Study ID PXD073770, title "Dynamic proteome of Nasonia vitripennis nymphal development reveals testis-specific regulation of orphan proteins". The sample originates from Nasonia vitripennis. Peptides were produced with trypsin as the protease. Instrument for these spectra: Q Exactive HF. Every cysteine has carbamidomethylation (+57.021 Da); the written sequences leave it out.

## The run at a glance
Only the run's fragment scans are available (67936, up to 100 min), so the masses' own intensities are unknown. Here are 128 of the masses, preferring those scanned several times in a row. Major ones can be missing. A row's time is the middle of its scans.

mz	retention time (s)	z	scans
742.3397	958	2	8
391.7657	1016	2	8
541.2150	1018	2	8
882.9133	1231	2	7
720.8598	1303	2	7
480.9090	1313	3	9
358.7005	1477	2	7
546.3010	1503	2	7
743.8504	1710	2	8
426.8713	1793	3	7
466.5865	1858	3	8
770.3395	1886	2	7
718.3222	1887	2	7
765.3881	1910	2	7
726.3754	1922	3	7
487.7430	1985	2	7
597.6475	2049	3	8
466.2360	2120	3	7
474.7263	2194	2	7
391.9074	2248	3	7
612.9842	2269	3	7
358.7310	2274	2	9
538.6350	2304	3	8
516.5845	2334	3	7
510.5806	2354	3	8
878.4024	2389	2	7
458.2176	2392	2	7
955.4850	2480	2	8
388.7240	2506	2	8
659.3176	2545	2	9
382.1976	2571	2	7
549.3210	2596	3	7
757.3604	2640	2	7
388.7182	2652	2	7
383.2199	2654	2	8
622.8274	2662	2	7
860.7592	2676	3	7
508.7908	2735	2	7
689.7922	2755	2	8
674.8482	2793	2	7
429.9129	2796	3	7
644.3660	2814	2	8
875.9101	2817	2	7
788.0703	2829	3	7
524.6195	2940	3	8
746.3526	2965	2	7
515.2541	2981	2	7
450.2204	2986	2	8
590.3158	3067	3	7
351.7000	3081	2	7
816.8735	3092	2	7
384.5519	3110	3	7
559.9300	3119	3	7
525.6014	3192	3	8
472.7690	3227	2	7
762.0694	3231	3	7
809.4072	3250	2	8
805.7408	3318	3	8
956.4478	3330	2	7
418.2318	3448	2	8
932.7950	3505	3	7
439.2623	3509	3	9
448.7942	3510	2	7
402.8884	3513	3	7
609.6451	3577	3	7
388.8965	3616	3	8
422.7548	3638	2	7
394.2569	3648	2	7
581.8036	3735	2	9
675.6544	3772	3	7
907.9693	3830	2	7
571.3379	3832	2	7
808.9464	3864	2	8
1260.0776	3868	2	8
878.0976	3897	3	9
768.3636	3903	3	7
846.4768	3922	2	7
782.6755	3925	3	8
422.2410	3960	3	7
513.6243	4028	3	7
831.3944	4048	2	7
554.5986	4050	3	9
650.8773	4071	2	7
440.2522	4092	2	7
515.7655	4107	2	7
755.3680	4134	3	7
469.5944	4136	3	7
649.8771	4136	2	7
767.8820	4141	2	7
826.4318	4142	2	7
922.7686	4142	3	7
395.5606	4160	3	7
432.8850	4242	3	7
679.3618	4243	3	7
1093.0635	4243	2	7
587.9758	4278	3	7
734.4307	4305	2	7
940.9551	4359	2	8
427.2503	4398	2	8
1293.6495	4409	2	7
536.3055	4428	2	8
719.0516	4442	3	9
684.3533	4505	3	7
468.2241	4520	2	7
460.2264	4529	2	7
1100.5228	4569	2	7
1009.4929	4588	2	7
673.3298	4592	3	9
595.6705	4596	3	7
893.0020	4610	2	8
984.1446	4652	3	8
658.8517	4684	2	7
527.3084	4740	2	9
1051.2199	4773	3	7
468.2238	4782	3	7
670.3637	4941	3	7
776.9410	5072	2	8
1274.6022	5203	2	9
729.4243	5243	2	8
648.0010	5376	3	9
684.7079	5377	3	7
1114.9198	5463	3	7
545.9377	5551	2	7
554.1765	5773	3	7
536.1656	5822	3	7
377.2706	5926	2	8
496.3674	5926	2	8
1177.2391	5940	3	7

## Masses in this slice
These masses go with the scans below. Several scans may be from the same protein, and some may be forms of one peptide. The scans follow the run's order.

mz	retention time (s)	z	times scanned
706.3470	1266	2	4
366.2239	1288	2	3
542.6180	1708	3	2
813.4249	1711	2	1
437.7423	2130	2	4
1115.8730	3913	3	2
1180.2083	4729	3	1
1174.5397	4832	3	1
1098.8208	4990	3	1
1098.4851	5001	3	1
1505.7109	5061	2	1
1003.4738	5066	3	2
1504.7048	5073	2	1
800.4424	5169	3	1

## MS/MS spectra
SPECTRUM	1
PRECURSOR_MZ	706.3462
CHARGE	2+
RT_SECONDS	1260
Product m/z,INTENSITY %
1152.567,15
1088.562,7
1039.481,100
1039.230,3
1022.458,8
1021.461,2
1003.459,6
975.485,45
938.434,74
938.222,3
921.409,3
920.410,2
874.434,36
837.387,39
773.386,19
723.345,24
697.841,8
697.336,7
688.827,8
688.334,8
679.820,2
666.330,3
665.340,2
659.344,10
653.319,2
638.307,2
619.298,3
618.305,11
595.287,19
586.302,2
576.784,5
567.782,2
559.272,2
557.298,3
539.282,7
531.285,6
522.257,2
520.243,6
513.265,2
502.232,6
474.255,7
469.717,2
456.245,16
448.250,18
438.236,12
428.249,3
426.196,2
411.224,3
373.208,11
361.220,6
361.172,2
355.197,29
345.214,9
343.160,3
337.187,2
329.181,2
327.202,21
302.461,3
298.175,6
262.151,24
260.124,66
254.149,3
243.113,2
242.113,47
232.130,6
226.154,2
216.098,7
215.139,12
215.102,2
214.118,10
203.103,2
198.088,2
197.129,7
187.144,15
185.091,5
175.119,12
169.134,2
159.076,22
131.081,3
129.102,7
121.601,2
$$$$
Sequence: TGTLTTNQM(ox)SVSR
Reliability: 0.99
Source protein: Calcium-transporting ATPase (100113791, A0A7M7QQJ2)
Peak labels: {"1039.481": "y9", "938.434": "y8", "260.124": "b3", "242.113": "b3-H2O", "975.485": "y9-CH4SO", "837.387": "y7", "874.434": "y8-CH4SO", "355.197": "b4-H2O", "262.151": "y2", "723.345": "y6", "159.076": "b2", "595.287": "y5", "773.386": "y7-CH4SO", "448.250": "y4", "456.245": "b5-H2O", "187.144": "int TL-CO", "1152.567": "y10", "175.119": "y1", "215.139": "int TL", "373.208": "b4", "618.305": "y11-H2O²⁺", "659.344": "y6-CH4SO", "345.214": "a4", "1022.458": "y9-NH3", "697.841": "precursor-H2O²⁺ iso1", "474.255": "b5", "697.336": "precursor-H2O²⁺", "197.129": "int TL-H2O", "216.098": "int TN", "1088.562": "y10-CH4SO", "531.285": "y5-CH4SO", "232.130": "a3", "520.243": "y9²⁺", "361.220": "y3", "576.784": "y10²⁺", "185.091": "int TT-H2O", "921.409": "y8-NH3", "557.298": "b6-H2O", "131.081": "a2", "198.088": "int TN-H2O", "469.717": "y8²⁺", "567.782": "y10-H2O²⁺", "203.103": "int TT"}

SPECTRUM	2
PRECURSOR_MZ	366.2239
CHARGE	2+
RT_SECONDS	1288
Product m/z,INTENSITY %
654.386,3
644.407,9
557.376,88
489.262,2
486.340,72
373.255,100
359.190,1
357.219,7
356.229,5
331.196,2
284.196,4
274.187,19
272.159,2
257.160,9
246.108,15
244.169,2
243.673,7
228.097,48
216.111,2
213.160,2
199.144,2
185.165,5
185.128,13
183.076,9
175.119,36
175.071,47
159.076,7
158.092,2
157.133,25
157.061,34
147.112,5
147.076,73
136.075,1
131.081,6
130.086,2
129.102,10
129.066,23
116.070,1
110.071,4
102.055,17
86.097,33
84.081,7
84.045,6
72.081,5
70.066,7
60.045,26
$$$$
Sequence: SSAIVVR
Reliability: 0.99
Source protein: Calcium-transporting ATPase (100113791, A0A7M7QQJ2)
Peak labels: {"373.255": "y3", "557.376": "y5", "147.076": "a2", "486.340": "y4", "228.097": "b3-H2O", "175.071": "b2", "175.119": "y1", "157.061": "b2-H2O", "86.097": "imm L/I", "60.045": "a1", "157.133": "int AI-CO", "274.187": "y2", "246.108": "b3", "185.128": "int AI", "257.160": "y2-NH3", "644.407": "y6", "159.076": "int SA", "357.219": "precursor-H2O²⁺", "243.673": "y4²⁺", "131.081": "int SA-CO", "185.165": "int IV-CO", "72.081": "imm V", "356.229": "y3-NH3", "284.196": "int AIV", "331.196": "a4", "158.092": "y1-NH3", "213.160": "int IV", "199.144": "int VV", "272.159": "int SAI", "359.190": "b4"}

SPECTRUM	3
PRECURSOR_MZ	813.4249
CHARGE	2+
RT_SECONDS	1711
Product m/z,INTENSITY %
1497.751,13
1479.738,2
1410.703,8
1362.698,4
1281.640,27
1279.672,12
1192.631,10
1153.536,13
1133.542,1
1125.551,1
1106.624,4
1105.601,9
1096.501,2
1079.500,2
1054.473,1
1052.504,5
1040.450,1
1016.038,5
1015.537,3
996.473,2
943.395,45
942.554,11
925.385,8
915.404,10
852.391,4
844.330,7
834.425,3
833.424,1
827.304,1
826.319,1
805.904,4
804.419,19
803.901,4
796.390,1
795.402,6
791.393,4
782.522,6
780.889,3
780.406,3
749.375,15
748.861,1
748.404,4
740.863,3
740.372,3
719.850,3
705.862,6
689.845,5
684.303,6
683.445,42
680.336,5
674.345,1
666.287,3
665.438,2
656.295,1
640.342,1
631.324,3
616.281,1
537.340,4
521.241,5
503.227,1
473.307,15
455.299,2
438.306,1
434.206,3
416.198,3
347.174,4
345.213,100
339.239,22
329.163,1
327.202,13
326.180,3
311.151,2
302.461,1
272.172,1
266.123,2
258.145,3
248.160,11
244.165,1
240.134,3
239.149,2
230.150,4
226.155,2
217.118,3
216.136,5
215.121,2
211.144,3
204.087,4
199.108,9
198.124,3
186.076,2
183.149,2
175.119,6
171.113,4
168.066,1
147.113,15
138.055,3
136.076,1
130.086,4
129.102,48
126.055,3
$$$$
Sequence: KSMSSYCVPLKPTK
Reliability: 0.99
Source protein: Calcium-transporting ATPase (100113791, A0A7M7QQJ2)
Peak labels: {"345.213": "y3", "129.102": "y1-H2O", "943.395": "b8", "683.445": "y6", "1281.640": "b11", "339.239": "int PLK", "804.419": "precursor-H2O²⁺", "147.113": "y1", "749.375": "y13²⁺", "473.307": "y4", "1153.536": "b10", "327.202": "y3-H2O", "1497.751": "y13", "1279.672": "y11", "248.160": "y2", "942.554": "y8", "915.404": "a8", "1192.631": "y10", "1105.601": "y9", "199.108": "b2-NH3", "925.385": "b8-H2O", "1410.703": "y12", "844.330": "b7", "705.862": "y12²⁺", "684.303": "b6", "782.522": "y7", "689.845": "b12²⁺", "521.241": "b5", "216.136": "b2", "347.174": "b3", "537.340": "int PLKPT", "130.086": "y1-NH3", "230.150": "y2-H2O", "416.198": "b4-H2O", "434.206": "b4", "631.324": "y11-H2O²⁺", "740.863": "y13-NH3²⁺", "211.144": "int PL", "740.372": "b13²⁺", "666.287": "b6-H2O", "198.124": "b2-H2O", "1479.738": "b13", "226.155": "int KP", "665.438": "y6-H2O", "183.149": "int PL-CO", "455.299": "y4-H2O", "329.163": "b3-H2O", "136.076": "imm Y", "827.304": "b7-NH3", "1040.450": "b9", "640.342": "y11²⁺", "438.306": "int VPLK", "503.227": "b5-H2O", "826.319": "b7-H2O"}

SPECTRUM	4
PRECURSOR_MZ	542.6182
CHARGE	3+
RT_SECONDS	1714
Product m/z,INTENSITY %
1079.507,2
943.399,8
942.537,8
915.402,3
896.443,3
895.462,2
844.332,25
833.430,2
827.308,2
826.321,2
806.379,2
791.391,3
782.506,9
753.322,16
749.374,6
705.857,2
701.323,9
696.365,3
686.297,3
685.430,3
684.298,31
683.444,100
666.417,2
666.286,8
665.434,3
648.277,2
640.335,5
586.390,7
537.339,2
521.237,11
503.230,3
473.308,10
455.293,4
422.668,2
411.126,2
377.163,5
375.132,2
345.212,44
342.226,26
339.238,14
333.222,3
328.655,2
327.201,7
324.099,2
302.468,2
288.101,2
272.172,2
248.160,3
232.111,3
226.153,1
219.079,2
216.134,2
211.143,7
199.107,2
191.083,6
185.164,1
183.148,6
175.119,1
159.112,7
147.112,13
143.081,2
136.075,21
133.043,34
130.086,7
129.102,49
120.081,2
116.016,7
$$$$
The same neutral mass as scan 3, in a different charge state and at about the same time. Shared peaks include that scan's y3, y4, y6, y7, y8, y11²⁺, y12²⁺ and y13²⁺.
Sequence: KSMSSYCVPLKPTK
Reliability: 0.99
Source protein: Calcium-transporting ATPase (100113791, A0A7M7QQJ2)
Peak labels: {"683.444": "y6", "129.102": "y1-H2O", "345.212": "y3", "133.043": "imm C(cam)", "684.298": "b6", "342.226": "y6²⁺", "844.332": "b7", "136.075": "imm Y", "339.238": "int PLK", "147.112": "y1", "521.237": "b5", "473.308": "y4", "782.506": "y7", "942.537": "y8", "943.399": "b8", "666.286": "b6-H2O", "327.201": "y3-H2O", "586.390": "y5", "211.143": "int PL", "130.086": "y1-NH3", "749.374": "y13²⁺", "183.148": "int PL-CO", "191.083": "int SM-CO", "640.335": "y11²⁺", "455.293": "y4-H2O", "665.434": "y6-H2O", "503.230": "b5-H2O", "915.402": "a8", "333.222": "y6-H2O²⁺", "248.160": "y2", "826.321": "b7-H2O", "216.134": "b2", "199.107": "b2-NH3", "666.417": "y6-NH3", "537.339": "int PLKPT", "705.857": "y12²⁺", "827.308": "b7-NH3", "422.668": "b7²⁺", "324.099": "int YC", "219.079": "int SM", "226.153": "int KP"}

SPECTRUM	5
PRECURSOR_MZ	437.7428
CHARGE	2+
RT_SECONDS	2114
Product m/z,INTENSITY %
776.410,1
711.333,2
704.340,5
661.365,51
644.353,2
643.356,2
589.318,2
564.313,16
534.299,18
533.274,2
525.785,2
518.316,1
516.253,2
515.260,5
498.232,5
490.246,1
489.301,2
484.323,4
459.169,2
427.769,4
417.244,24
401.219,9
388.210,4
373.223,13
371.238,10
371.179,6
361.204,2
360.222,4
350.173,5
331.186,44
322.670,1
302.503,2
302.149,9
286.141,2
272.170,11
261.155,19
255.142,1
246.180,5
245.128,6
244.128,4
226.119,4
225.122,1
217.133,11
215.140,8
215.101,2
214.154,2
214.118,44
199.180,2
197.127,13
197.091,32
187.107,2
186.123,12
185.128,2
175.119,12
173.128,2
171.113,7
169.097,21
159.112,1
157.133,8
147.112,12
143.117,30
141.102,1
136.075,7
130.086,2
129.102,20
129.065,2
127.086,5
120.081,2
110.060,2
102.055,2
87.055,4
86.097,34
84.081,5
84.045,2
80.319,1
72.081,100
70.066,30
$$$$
Sequence: VNPFGVNK
Reliability: 0.99
Source protein: Calcium-transporting ATPase (100113791, A0A7M7QQJ2)
Peak labels: {"72.081": "imm V", "661.365": "y6", "214.118": "b2", "331.186": "y6²⁺", "197.091": "b2-NH3", "70.066": "imm P", "417.244": "y4", "129.102": "y1-H2O", "261.155": "y2", "564.313": "y5", "186.123": "a2", "147.112": "y1", "217.133": "int PF-CO", "302.149": "int PFG", "401.219": "int PFGV", "245.128": "int PF", "84.081": "imm K-NH3", "498.232": "b5-NH3", "515.260": "b5", "244.128": "y2-NH3", "87.055": "imm N", "360.222": "y3", "388.210": "y7²⁺", "130.086": "y1-NH3", "120.081": "imm F", "322.670": "y6-NH3²⁺"}

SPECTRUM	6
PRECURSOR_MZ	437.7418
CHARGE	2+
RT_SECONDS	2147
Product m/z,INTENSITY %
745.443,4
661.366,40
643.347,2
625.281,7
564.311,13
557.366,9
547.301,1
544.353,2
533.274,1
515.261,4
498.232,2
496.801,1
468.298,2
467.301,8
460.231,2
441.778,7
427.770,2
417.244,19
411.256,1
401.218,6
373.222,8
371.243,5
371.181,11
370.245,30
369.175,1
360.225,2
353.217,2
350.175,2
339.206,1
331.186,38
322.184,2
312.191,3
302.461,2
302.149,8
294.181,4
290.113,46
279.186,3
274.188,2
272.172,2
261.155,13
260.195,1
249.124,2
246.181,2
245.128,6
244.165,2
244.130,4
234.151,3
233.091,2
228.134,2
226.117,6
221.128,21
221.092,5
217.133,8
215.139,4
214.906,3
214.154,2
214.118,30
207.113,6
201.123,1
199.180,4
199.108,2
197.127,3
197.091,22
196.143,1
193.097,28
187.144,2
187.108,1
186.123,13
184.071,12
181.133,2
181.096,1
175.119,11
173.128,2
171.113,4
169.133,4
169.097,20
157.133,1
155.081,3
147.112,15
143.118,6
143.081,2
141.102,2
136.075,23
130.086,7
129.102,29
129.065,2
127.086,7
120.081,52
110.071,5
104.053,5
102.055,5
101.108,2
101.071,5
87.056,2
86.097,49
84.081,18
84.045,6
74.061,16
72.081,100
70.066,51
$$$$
The same precursor as scan 5. Shared peaks include scan 5's b5, y1, y2, y3, y4, y5, y6 and y6²⁺.
Sequence: VNPFGVNK
Reliability: 0.99
Source protein: Calcium-transporting ATPase (100113791, A0A7M7QQJ2)
Peak labels: {"72.081": "imm V", "120.081": "imm F", "70.066": "imm P", "661.366": "y6", "331.186": "y6²⁺", "214.118": "b2", "129.102": "y1-H2O", "197.091": "b2-NH3", "417.244": "y4", "84.081": "imm K-NH3", "147.112": "y1", "564.311": "y5", "261.155": "y2", "186.123": "a2", "302.149": "int PFG", "217.133": "int PF-CO", "130.086": "y1-NH3", "245.128": "int PF", "401.218": "int PFGV", "244.130": "y2-NH3", "515.261": "b5", "360.225": "y3", "87.056": "imm N", "498.232": "b5-NH3", "101.108": "imm K"}

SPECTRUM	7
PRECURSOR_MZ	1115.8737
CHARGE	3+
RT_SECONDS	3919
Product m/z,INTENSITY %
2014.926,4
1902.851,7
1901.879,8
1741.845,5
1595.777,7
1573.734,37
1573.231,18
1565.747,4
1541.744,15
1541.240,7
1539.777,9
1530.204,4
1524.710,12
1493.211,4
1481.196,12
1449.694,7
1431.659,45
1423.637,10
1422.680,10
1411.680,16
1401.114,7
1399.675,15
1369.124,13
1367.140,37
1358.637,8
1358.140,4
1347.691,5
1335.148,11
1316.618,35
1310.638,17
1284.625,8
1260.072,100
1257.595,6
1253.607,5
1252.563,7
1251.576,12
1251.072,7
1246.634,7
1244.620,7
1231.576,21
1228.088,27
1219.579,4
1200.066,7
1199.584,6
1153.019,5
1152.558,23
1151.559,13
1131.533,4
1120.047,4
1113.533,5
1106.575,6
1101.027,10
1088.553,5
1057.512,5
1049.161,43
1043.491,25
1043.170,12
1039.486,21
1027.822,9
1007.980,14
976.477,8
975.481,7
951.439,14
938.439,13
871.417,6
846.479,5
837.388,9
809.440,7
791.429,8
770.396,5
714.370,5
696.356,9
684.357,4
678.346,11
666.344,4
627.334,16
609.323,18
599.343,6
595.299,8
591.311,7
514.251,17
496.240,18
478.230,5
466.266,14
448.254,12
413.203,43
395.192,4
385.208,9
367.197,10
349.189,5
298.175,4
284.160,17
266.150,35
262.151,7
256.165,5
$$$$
Relative to scan 1, this peptide measures about 1933.92 Da heavier. Shared peaks include scan 1's y2, y4, y7, y8, y9 and y10.
Sequence: SLPSVETLGCTSVICSDKTGTLTTNQM(ox)SVSR
Reliability: 0.99
Source protein: Calcium-transporting ATPase (100113791, A0A7M7QQJ2)
Peak labels: {"1260.072": "y23²⁺", "1431.659": "y26²⁺", "413.203": "int PSVE", "1049.161": "y29³⁺", "1573.734": "y29²⁺ iso1", "1367.140": "y25²⁺", "266.150": "int PSV-H2O", "1316.618": "y24²⁺", "1228.088": "y23-CH4SO²⁺", "1152.558": "y10", "1231.576": "y22²⁺", "1039.486": "y9", "1573.231": "y29²⁺", "1310.638": "y12", "284.160": "int PSV", "514.251": "int PSVET", "1411.680": "y13", "627.334": "int PSVETL", "1399.675": "y26-CH4SO²⁺", "1541.744": "y29-CH4SO²⁺ iso1", "951.439": "y17²⁺", "1007.980": "y18²⁺", "466.266": "b5-H2O", "938.439": "y8", "1151.559": "y21²⁺", "448.254": "y4", "1251.576": "y23-NH3²⁺", "1524.710": "y28²⁺", "1481.196": "y27²⁺", "1335.148": "y25-CH4SO²⁺", "367.197": "b4-H2O", "1101.027": "y20²⁺", "1422.680": "y26-H2O²⁺", "1539.777": "y14", "696.356": "b7-H2O", "837.388": "y7", "385.208": "b4", "595.299": "b6-H2O", "1901.879": "y17", "1284.625": "y24-CH4SO²⁺", "976.477": "y9-CH4SO iso1", "1358.637": "y25-NH3²⁺", "1246.634": "y12-CH4SO", "262.151": "y2", "975.481": "y9-CH4SO", "1541.240": "y29-CH4SO²⁺", "1251.072": "y23-H2O²⁺", "1449.694": "b27²⁺", "809.440": "b8-H2O", "871.417": "y16²⁺", "770.396": "y14²⁺", "1057.512": "y19²⁺", "1253.607": "y11", "1347.691": "y13-CH4SO", "1741.845": "y16", "714.370": "b7", "1493.211": "b28²⁺", "2014.926": "y18", "1358.140": "y25-H2O²⁺", "298.175": "b3"}

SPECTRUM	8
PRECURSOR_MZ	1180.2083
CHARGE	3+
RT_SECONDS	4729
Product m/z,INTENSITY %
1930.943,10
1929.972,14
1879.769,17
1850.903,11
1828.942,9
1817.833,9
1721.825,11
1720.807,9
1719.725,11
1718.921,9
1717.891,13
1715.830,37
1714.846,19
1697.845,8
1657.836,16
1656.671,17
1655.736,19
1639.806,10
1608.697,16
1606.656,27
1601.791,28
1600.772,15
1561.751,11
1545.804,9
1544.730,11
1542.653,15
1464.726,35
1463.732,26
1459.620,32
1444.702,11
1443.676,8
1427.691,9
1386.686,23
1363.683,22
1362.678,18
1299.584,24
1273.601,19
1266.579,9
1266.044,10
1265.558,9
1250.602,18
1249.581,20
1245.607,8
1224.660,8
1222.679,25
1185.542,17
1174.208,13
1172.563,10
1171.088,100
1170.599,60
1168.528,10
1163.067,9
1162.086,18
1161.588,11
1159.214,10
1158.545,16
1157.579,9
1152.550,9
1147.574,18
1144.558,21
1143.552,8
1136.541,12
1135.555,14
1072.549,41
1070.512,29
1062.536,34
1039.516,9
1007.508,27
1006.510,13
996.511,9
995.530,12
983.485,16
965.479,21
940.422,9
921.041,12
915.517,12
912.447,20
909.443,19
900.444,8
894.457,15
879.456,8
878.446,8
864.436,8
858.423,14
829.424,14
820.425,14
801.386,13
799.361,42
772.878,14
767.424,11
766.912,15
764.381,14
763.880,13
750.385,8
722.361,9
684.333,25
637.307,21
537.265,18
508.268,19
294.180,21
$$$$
Sequence: VKGSEYETLHELGTICIM(ox)CNDSAIDFNEFK with an M+2 precursor
Reliability: 0.99
Source protein: Calcium-transporting ATPase (100113791, A0A7M7QQJ2)
Peak labels: {"799.361": "y6", "1459.620": "y12", "1070.512": "y9", "1606.656": "y13", "1007.508": "b9", "684.333": "y5", "1299.584": "y11", "1386.686": "b12", "965.479": "y8-H2O", "294.180": "y2", "637.307": "b11²⁺", "1144.558": "b10", "912.447": "y7", "909.443": "b16²⁺", "1273.601": "b11", "1655.736": "y14-CH4SO", "537.265": "y4", "1879.769": "y15", "1185.542": "y10", "983.485": "y8", "1657.836": "b15", "1542.653": "y13-CH4SO", "829.424": "b15²⁺", "772.878": "b14²⁺", "764.381": "b14-NH3²⁺", "820.425": "b15-H2O²⁺", "763.880": "b14-H2O²⁺", "1544.730": "b14", "1719.725": "y14", "1639.806": "b15-H2O", "1168.528": "y10-NH3", "1930.943": "b17", "722.361": "b13²⁺", "1039.516": "b18²⁺", "1265.558": "y21²⁺", "900.444": "b16-H2O²⁺", "1245.607": "a11"}

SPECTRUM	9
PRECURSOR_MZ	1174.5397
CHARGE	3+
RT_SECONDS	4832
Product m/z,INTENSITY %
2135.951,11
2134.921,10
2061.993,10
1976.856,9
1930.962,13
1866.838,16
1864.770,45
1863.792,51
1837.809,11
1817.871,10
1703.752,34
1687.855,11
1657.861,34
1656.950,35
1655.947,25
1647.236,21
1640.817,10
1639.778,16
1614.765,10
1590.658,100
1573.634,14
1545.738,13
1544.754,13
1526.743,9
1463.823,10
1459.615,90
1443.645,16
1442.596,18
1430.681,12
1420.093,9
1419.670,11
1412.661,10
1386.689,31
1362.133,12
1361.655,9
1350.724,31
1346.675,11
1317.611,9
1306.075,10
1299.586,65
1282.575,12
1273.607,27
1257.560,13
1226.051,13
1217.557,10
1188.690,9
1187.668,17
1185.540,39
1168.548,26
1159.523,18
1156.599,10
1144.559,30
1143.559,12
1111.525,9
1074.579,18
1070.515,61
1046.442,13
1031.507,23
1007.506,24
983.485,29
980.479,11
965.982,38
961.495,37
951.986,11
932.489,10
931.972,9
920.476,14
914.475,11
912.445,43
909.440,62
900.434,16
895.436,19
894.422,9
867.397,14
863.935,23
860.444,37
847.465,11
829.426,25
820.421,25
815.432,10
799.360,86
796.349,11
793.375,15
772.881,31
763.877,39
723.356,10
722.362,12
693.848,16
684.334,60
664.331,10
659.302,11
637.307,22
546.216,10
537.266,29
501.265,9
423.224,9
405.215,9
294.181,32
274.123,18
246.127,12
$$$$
Sequence: VKGSEYETLHELGTICIMCNDSAIDFNEFK with an M+1 precursor
Reliability: 0.99
Source protein: Calcium-transporting ATPase (100113791, A0A7M7QQJ2)
Peak labels: {"1590.658": "y13", "1459.615": "y12", "799.360": "y6", "1299.586": "y11", "909.440": "b16²⁺", "1070.515": "y9", "684.334": "y5", "1863.792": "y15", "912.445": "y7", "1185.540": "y10", "763.877": "b14-H2O²⁺", "965.982": "b17²⁺", "1657.861": "b15", "1703.752": "y14", "294.181": "y2", "772.881": "b14²⁺", "1386.689": "b12", "1144.559": "b10", "983.485": "y8", "537.266": "y4", "1273.607": "b11", "1168.548": "b20²⁺", "820.421": "b15-H2O²⁺", "829.426": "b15²⁺", "1007.506": "b9", "1031.507": "b18²⁺", "637.307": "b11²⁺", "1647.236": "y28²⁺", "1442.596": "y12-NH3", "1159.523": "b20-H2O²⁺", "274.123": "int IC", "693.848": "b12²⁺", "900.434": "b16-H2O²⁺", "793.375": "b7", "1573.634": "y13-NH3", "1930.962": "b17", "1257.560": "y21²⁺", "1226.051": "b21²⁺", "1544.754": "b14", "722.362": "b13²⁺", "246.127": "int IC-CO", "1282.575": "y11-NH3", "2061.993": "b18", "1217.557": "b21-NH3²⁺", "664.331": "b6", "2134.921": "y18", "1640.817": "b15-NH3", "1817.871": "b16", "894.422": "b8", "423.224": "y3", "1111.525": "b19²⁺", "501.265": "b5", "1976.856": "y16", "1526.743": "b14-H2O", "405.215": "y3-H2O"}

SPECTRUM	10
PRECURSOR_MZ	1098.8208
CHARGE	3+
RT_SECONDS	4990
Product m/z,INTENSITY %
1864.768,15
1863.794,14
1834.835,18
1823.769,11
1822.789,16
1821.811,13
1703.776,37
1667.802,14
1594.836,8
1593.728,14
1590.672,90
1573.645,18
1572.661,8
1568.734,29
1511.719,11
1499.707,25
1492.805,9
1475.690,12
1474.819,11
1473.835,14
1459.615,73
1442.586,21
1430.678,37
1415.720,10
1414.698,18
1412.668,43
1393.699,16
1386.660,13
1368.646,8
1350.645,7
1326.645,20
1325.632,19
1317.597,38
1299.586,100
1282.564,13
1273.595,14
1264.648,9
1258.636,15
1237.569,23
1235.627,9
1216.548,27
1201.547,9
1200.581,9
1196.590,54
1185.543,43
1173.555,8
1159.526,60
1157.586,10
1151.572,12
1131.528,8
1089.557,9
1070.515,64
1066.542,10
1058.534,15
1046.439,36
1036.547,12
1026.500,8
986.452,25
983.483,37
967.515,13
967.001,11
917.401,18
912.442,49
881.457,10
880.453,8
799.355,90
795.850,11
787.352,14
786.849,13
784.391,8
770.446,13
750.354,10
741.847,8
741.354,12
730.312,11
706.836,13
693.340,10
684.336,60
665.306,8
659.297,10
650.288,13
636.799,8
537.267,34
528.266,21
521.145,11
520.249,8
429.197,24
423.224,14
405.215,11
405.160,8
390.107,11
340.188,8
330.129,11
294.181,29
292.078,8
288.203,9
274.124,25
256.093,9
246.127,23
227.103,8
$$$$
Sequence: GSEYETLHELGTICIMCNDSAIDFNEFK with an M+1 precursor
Reliability: 0.99
Source protein: Calcium-transporting ATPase (100113791, A0A7M7QQJ2)
Peak labels: {"1299.586": "y11", "799.355": "y6", "1459.615": "y12", "1070.515": "y9", "684.336": "y5", "1159.526": "b10", "912.442": "y7", "1185.543": "y10", "1412.668": "b13-H2O", "1317.597": "b12", "1430.678": "b13", "983.483": "y8", "1046.439": "b9", "537.267": "y4", "294.181": "y2", "1216.548": "b11", "274.124": "int IC", "246.127": "int IC-CO", "1442.586": "y12-NH3", "1834.835": "b16", "917.401": "b8", "787.352": "b14-H2O²⁺ iso1", "423.224": "y3", "786.849": "b14-H2O²⁺", "706.836": "b13-H2O²⁺", "1282.564": "y11-NH3", "390.107": "int CND", "730.312": "y12²⁺", "405.215": "y3-H2O", "521.145": "int MCND", "659.297": "b12²⁺", "256.093": "b3-H2O", "1131.528": "a10", "405.160": "int CIM", "292.078": "int MC"}

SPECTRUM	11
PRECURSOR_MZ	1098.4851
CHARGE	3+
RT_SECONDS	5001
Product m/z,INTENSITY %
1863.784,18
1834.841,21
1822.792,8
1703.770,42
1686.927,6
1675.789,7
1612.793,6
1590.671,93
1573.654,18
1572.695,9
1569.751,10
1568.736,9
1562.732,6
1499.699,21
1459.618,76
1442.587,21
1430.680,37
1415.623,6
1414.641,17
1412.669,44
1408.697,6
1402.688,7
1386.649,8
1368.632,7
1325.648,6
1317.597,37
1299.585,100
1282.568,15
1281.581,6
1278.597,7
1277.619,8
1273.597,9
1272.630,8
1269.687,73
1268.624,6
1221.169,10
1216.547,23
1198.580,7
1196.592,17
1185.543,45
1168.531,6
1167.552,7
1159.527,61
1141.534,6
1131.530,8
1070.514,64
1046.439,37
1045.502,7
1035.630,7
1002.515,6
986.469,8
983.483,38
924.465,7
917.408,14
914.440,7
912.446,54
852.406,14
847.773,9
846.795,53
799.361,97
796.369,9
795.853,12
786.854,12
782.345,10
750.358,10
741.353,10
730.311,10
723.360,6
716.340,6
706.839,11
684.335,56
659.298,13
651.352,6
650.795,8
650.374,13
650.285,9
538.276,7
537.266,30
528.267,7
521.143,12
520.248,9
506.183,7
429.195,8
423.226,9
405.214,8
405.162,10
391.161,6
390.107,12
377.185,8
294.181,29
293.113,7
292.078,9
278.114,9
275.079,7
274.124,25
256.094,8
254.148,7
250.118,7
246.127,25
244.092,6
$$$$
Sequence: GSEYETLHELGTICIMCNDSAIDFNEFK
Reliability: 0.99
Source protein: Calcium-transporting ATPase (100113791, A0A7M7QQJ2)
Peak labels: {"1299.585": "y11", "799.361": "y6", "1459.618": "y12", "1070.514": "y9", "1159.527": "b10", "684.335": "y5", "912.446": "y7", "1185.543": "y10", "1412.669": "b13-H2O", "983.483": "y8", "1317.597": "b12", "1046.439": "b9", "1430.680": "b13", "537.266": "y4", "294.181": "y2", "246.127": "int IC-CO", "274.124": "int IC", "1216.547": "b11", "1442.587": "y12-NH3", "1834.841": "b16", "1863.784": "y15", "1282.568": "y11-NH3", "852.406": "b15²⁺", "917.408": "b8", "659.298": "b12²⁺", "786.854": "b14-H2O²⁺", "390.107": "int CND", "795.853": "b14²⁺", "706.839": "b13-H2O²⁺", "730.311": "y12²⁺", "405.162": "int CIM", "423.226": "y3", "292.078": "int MC", "1572.695": "b14-H2O", "256.094": "b3-H2O", "1131.530": "a10", "405.214": "y3-H2O", "275.079": "int CN", "293.113": "int EY", "1402.688": "a13", "244.092": "int NE", "391.161": "int FNE", "1281.581": "y11-H2O"}

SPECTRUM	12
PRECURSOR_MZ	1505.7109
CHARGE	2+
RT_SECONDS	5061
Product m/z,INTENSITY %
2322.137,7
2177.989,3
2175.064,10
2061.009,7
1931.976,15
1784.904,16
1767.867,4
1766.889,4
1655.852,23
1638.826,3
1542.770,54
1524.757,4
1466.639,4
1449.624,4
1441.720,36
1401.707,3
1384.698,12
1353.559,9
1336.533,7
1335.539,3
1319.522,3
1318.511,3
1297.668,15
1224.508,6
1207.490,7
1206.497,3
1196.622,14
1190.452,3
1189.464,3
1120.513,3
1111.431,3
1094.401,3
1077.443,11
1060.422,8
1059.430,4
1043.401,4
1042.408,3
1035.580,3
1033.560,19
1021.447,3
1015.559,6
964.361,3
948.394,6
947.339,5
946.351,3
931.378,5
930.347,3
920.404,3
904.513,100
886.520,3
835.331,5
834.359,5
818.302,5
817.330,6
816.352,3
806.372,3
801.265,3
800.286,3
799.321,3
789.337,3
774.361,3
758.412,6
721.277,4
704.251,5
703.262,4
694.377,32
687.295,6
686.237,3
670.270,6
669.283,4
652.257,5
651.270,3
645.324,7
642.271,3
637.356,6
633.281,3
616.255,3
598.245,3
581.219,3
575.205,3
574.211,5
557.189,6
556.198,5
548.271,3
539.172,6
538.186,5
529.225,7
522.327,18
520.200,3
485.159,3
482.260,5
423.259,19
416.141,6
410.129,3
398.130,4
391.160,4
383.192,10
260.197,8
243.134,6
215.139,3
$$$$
Sequence: IEGNDSAFNEFEITGSTYEPIGDVYLK with an M+2 precursor
Reliability: 0.99
Source protein: Calcium-transporting ATPase (100113791, A0A7M7QQJ2)
Peak labels: {"904.513": "y8", "1542.770": "y14", "1441.720": "y13", "694.377": "y6", "1655.852": "y15", "1033.560": "y9", "423.259": "y3", "522.327": "y4", "1784.904": "y16", "1297.668": "y11", "1931.976": "y17", "1196.622": "y10", "1384.698": "y12", "1077.443": "b10", "2175.064": "y19", "383.192": "int PIGD", "1353.559": "b12", "1060.422": "b10-NH3", "260.197": "y2", "645.324": "int PIGDVY", "1336.533": "b12-NH3", "2322.137": "y20", "529.225": "b5", "2061.009": "y18", "1207.490": "b11-NH3", "637.356": "y5", "1224.508": "b11", "817.330": "b8-NH3", "670.270": "b7-NH3", "416.141": "int EGND", "687.295": "b7", "948.394": "b9", "243.134": "b2", "482.260": "int PIGDV", "931.378": "b9-NH3", "834.359": "b8", "1524.757": "y14-H2O", "1466.639": "b13", "1766.889": "y16-H2O", "391.160": "int FNE", "1767.867": "y16-NH3", "1059.430": "b10-H2O", "1449.624": "b13-NH3", "669.283": "b7-H2O", "1206.497": "b11-H2O", "816.352": "b8-H2O", "616.255": "b6", "1335.539": "b12-H2O", "520.200": "int NEFE", "215.139": "a2", "806.372": "a8", "598.245": "b6-H2O", "920.404": "a9", "1638.826": "y15-NH3"}

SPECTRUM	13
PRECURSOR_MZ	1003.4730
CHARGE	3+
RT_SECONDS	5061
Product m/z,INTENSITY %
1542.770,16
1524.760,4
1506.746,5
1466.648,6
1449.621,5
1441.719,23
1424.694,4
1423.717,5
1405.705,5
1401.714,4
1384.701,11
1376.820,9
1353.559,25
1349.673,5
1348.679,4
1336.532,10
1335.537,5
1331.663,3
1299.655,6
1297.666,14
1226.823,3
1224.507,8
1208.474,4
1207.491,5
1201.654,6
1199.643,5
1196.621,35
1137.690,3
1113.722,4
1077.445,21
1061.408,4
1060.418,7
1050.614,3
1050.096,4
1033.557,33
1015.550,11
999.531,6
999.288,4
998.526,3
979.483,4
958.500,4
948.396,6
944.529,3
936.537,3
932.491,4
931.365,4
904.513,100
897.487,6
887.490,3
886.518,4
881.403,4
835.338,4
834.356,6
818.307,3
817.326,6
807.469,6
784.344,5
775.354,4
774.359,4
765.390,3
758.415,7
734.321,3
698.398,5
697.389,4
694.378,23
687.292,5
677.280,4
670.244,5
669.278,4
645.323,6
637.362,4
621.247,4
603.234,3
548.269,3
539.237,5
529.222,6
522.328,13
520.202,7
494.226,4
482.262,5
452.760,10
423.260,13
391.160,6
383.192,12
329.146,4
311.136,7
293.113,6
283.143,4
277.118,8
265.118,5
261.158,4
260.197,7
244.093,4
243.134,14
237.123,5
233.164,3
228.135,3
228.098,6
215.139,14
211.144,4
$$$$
Sequence: IEGNDSAFNEFEITGSTYEPIGDVYLK
Reliability: 0.99
Source protein: Calcium-transporting ATPase (100113791, A0A7M7QQJ2)
Peak labels: {"904.513": "y8", "1196.621": "y10", "1033.557": "y9", "1353.559": "b12", "694.378": "y6", "1441.719": "y13", "1077.445": "b10", "1542.770": "y14", "1297.666": "y11", "243.134": "b2", "215.139": "a2", "522.328": "y4", "423.260": "y3", "383.192": "int PIGD", "1384.701": "y12", "1015.550": "y9-H2O", "452.760": "y8²⁺", "1336.532": "b12-NH3", "1224.507": "b11", "277.118": "int EF", "260.197": "y2", "520.202": "int NEFE", "1060.418": "b10-NH3", "834.356": "b8", "645.323": "int PIGDVY", "529.222": "b5", "948.396": "b9", "807.469": "y7", "391.160": "int FNE", "293.113": "int YE", "1466.648": "b13", "687.292": "b7", "482.262": "int PIGDV", "1207.491": "b11-NH3", "265.118": "int TY", "237.123": "int TY-CO", "1423.717": "y13-H2O", "1335.537": "b12-H2O", "1449.621": "b13-NH3", "1524.760": "y14-H2O", "244.093": "int NE", "211.144": "int PI", "637.362": "y5", "1424.694": "y13-NH3", "669.278": "b7-H2O", "887.490": "y8-NH3"}

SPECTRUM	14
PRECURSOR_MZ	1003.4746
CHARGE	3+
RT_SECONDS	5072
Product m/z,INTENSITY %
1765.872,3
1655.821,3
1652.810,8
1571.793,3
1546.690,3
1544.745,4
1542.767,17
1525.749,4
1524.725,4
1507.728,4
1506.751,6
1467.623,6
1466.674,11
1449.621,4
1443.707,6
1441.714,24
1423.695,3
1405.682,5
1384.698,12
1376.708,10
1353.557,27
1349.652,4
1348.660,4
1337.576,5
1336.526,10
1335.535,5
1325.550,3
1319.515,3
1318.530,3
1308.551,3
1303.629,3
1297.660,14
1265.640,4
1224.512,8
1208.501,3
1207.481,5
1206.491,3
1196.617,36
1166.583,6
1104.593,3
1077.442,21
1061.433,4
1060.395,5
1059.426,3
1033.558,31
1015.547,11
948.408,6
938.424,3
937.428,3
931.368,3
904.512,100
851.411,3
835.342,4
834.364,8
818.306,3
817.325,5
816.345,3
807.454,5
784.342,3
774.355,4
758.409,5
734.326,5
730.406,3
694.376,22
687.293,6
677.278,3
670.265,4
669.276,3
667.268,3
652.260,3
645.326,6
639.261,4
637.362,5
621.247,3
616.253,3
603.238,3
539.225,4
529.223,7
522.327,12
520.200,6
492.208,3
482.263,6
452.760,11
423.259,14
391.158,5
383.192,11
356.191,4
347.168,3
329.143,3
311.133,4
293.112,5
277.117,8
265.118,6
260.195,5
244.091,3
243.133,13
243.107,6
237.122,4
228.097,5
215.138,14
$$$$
The same precursor as scan 13 and at about the same time. The peaks in common include that scan's y8, y8²⁺, y9, y10, y11, y12, y13 and y14.
Sequence: IEGNDSAFNEFEITGSTYEPIGDVYLK
Reliability: 0.99
Source protein: Calcium-transporting ATPase (100113791, A0A7M7QQJ2)
Peak labels: {"904.512": "y8", "1196.617": "y10", "1033.558": "y9", "1353.557": "b12", "1441.714": "y13", "694.376": "y6", "1077.442": "b10", "1542.767": "y14", "423.259": "y3", "1297.660": "y11", "215.138": "a2", "243.133": "b2", "522.327": "y4", "1384.698": "y12", "1015.547": "y9-H2O", "383.192": "int PIGD", "452.760": "y8²⁺", "1336.526": "b12-NH3", "277.117": "int EF", "1224.512": "b11", "834.364": "b8", "529.223": "b5", "687.293": "b7", "520.200": "int NEFE", "645.326": "int PIGDVY", "265.118": "int TY", "948.408": "b9", "482.263": "int PIGDV", "391.158": "int FNE", "817.325": "b8-NH3", "293.112": "int YE", "260.195": "y2", "1207.481": "b11-NH3", "807.454": "y7", "1335.535": "b12-H2O", "670.265": "b7-NH3", "237.122": "int TY-CO", "1525.749": "y14-NH3", "1449.621": "b13-NH3", "1206.491": "b11-H2O", "616.253": "b6", "244.091": "int NE", "1423.695": "y13-H2O", "1059.426": "b10-H2O", "816.345": "b8-H2O", "931.368": "b9-NH3", "669.276": "b7-H2O"}

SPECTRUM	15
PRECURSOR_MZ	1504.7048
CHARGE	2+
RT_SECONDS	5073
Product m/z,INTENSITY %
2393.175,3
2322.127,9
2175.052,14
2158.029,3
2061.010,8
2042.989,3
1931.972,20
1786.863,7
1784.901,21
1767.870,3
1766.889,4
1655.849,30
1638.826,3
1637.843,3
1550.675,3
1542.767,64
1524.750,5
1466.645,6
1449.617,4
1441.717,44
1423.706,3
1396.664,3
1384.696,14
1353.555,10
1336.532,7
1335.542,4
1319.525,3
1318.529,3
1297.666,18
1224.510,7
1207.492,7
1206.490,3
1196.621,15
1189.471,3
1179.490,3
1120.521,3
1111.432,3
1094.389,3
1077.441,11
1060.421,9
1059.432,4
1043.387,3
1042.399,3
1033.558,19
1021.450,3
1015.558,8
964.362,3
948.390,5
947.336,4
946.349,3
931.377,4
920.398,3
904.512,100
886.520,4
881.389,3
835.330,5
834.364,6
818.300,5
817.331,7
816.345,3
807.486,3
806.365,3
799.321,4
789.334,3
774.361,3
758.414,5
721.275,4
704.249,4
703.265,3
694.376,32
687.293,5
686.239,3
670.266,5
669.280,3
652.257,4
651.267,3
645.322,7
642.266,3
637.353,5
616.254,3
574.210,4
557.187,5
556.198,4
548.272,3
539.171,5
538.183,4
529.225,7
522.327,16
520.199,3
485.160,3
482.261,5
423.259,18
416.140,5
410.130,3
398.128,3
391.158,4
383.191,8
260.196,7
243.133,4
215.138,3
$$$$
Same neutral mass as scan 13, in a different charge state and at about the same time. The peaks in common include scan 13's y6, y8, y9, y10, y11, y12, y13 and y14.
Sequence: IEGNDSAFNEFEITGSTYEPIGDVYLK
Reliability: 0.99
Source protein: Calcium-transporting ATPase (100113791, A0A7M7QQJ2)
Peak labels: {"904.512": "y8", "1542.767": "y14", "1441.717": "y13", "694.376": "y6", "1655.849": "y15", "1784.901": "y16", "1931.972": "y17", "1033.558": "y9", "1297.666": "y11", "423.259": "y3", "522.327": "y4", "1196.621": "y10", "2175.052": "y19", "1384.696": "y12", "1077.441": "b10", "1353.555": "b12", "2322.127": "y20", "1060.421": "b10-NH3", "2061.010": "y18", "383.191": "int PIGD", "1015.558": "y9-H2O", "1336.532": "b12-NH3", "260.196": "y2", "529.225": "b5", "1224.510": "b11", "1207.492": "b11-NH3", "817.331": "b8-NH3", "645.322": "int PIGDVY", "834.364": "b8", "1466.645": "b13", "948.390": "b9", "637.353": "y5", "416.140": "int EGND", "670.266": "b7-NH3", "687.293": "b7", "1524.750": "y14-H2O", "482.261": "int PIGDV", "931.377": "b9-NH3", "243.133": "b2", "1449.617": "b13-NH3", "1766.889": "y16-H2O", "1059.432": "b10-H2O", "391.158": "int FNE", "1335.542": "b12-H2O", "669.280": "b7-H2O", "1206.490": "b11-H2O", "1767.870": "y16-NH3", "2393.175": "y21", "2042.989": "y18-H2O", "1423.706": "y13-H2O", "816.345": "b8-H2O", "1550.675": "b14-NH3", "1637.843": "y15-H2O", "215.138": "a2", "2158.029": "y19-NH3", "806.365": "a8", "1638.826": "y15-NH3", "616.254": "b6"}

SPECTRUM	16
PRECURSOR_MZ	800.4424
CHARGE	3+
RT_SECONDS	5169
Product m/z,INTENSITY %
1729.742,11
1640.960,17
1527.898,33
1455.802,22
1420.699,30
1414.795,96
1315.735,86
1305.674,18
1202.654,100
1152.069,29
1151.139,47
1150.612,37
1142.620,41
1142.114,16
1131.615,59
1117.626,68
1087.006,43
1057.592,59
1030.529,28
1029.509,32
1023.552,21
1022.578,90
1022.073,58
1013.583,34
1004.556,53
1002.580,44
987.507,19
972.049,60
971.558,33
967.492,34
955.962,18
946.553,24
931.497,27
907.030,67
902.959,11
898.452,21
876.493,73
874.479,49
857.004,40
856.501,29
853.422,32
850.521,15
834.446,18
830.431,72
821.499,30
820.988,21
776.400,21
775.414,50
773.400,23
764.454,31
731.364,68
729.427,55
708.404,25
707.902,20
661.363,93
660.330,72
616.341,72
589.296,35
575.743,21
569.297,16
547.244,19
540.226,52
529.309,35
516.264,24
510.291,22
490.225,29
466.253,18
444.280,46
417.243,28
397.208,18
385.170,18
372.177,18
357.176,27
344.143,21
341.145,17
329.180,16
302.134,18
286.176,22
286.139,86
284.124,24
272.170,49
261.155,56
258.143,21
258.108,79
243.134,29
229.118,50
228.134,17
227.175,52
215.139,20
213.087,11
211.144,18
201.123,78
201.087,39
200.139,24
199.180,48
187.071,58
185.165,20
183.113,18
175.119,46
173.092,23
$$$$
Compared with scan 5, this peptide measures about 1524.83 Da heavier. Recurring here: scan 5's y2, y4 and y6. Moved by the same mass, divided by the ion's charge: scan 5's y7²⁺ to 1150.612 (y22²⁺ here).
Sequence: VGEATETALIVLAEKVNPFGVNK
Reliability: 0.99
Source protein: Calcium-transporting ATPase (100113791, A0A7M7QQJ2)
Peak labels: {"1202.654": "y11", "1414.795": "y13", "661.363": "y6", "1022.578": "y19²⁺ iso1", "1315.735": "y12", "286.139": "b3", "258.108": "int GEA", "907.030": "y17²⁺", "1057.592": "y20²⁺", "1131.615": "y10", "1022.073": "y19²⁺", "261.155": "y2", "775.414": "y7", "874.479": "y8", "1002.580": "y9", "1142.620": "y22-NH3²⁺ iso1", "857.004": "y16²⁺ iso1", "1150.612": "y22²⁺", "1013.583": "y19-NH3²⁺", "967.492": "b10-H2O", "1527.898": "y14", "971.558": "y18²⁺", "764.454": "y14²⁺", "856.501": "y16²⁺", "417.243": "y4", "357.176": "b4", "708.404": "y13²⁺ iso1", "284.124": "int EAT-H2O", "286.176": "int TAL", "820.988": "y15²⁺", "258.143": "a3", "707.902": "y13²⁺", "302.134": "int EAT", "1640.960": "y15", "329.180": "a4", "1142.114": "y22-NH3²⁺"}
Apparently also in the isolation window: VAM(ox)QDATAQM(ox)AMLQFISSGLPR [z=3] - y1 175.119, y2 272.170, y5 529.309, y6 616.341, y7 729.427, y8 876.493, y9 1004.556, y10 1117.626

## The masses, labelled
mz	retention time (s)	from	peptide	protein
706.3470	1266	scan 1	TGTLTTNQM(ox)SVSR	Calcium-transporting ATPase (A0A7M7QQJ2)
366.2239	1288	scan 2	SSAIVVR	Calcium-transporting ATPase (A0A7M7QQJ2)
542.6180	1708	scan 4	KSMSSYCVPLKPTK	Calcium-transporting ATPase (A0A7M7QQJ2)
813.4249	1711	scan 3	KSMSSYCVPLKPTK	Calcium-transporting ATPase (A0A7M7QQJ2)
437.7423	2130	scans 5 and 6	VNPFGVNK	Calcium-transporting ATPase (A0A7M7QQJ2)
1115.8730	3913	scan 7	SLPSVETLGCTSVICSDKTGTLTTNQM(ox)SVSR	Calcium-transporting ATPase (A0A7M7QQJ2)
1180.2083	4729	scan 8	VKGSEYETLHELGTICIM(ox)CNDSAIDFNEFK with an M+2 precursor	Calcium-transporting ATPase (A0A7M7QQJ2)
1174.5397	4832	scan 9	VKGSEYETLHELGTICIMCNDSAIDFNEFK with an M+1 precursor	Calcium-transporting ATPase (A0A7M7QQJ2)
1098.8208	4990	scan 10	GSEYETLHELGTICIMCNDSAIDFNEFK with an M+1 precursor	Calcium-transporting ATPase (A0A7M7QQJ2)
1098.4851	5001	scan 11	GSEYETLHELGTICIMCNDSAIDFNEFK	Calcium-transporting ATPase (A0A7M7QQJ2)
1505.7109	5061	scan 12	IEGNDSAFNEFEITGSTYEPIGDVYLK with an M+2 precursor	Calcium-transporting ATPase (A0A7M7QQJ2)
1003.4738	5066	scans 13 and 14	IEGNDSAFNEFEITGSTYEPIGDVYLK	Calcium-transporting ATPase (A0A7M7QQJ2)
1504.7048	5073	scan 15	IEGNDSAFNEFEITGSTYEPIGDVYLK	Calcium-transporting ATPase (A0A7M7QQJ2)
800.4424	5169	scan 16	VGEATETALIVLAEKVNPFGVNK	Calcium-transporting ATPase (A0A7M7QQJ2)

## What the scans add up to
- Scans 1, 2, 3, 4, 5, 6, 7, 8, 9, 10, 11, 12, 13, 14, 15 and 16: 9 peptides of Calcium-transporting ATPase (100113791, A0A7M7QQJ2). These scans cover residues 335-365, 372-398, 402-431, 437-459, 466-472 and 492-505 of its 1002 residues.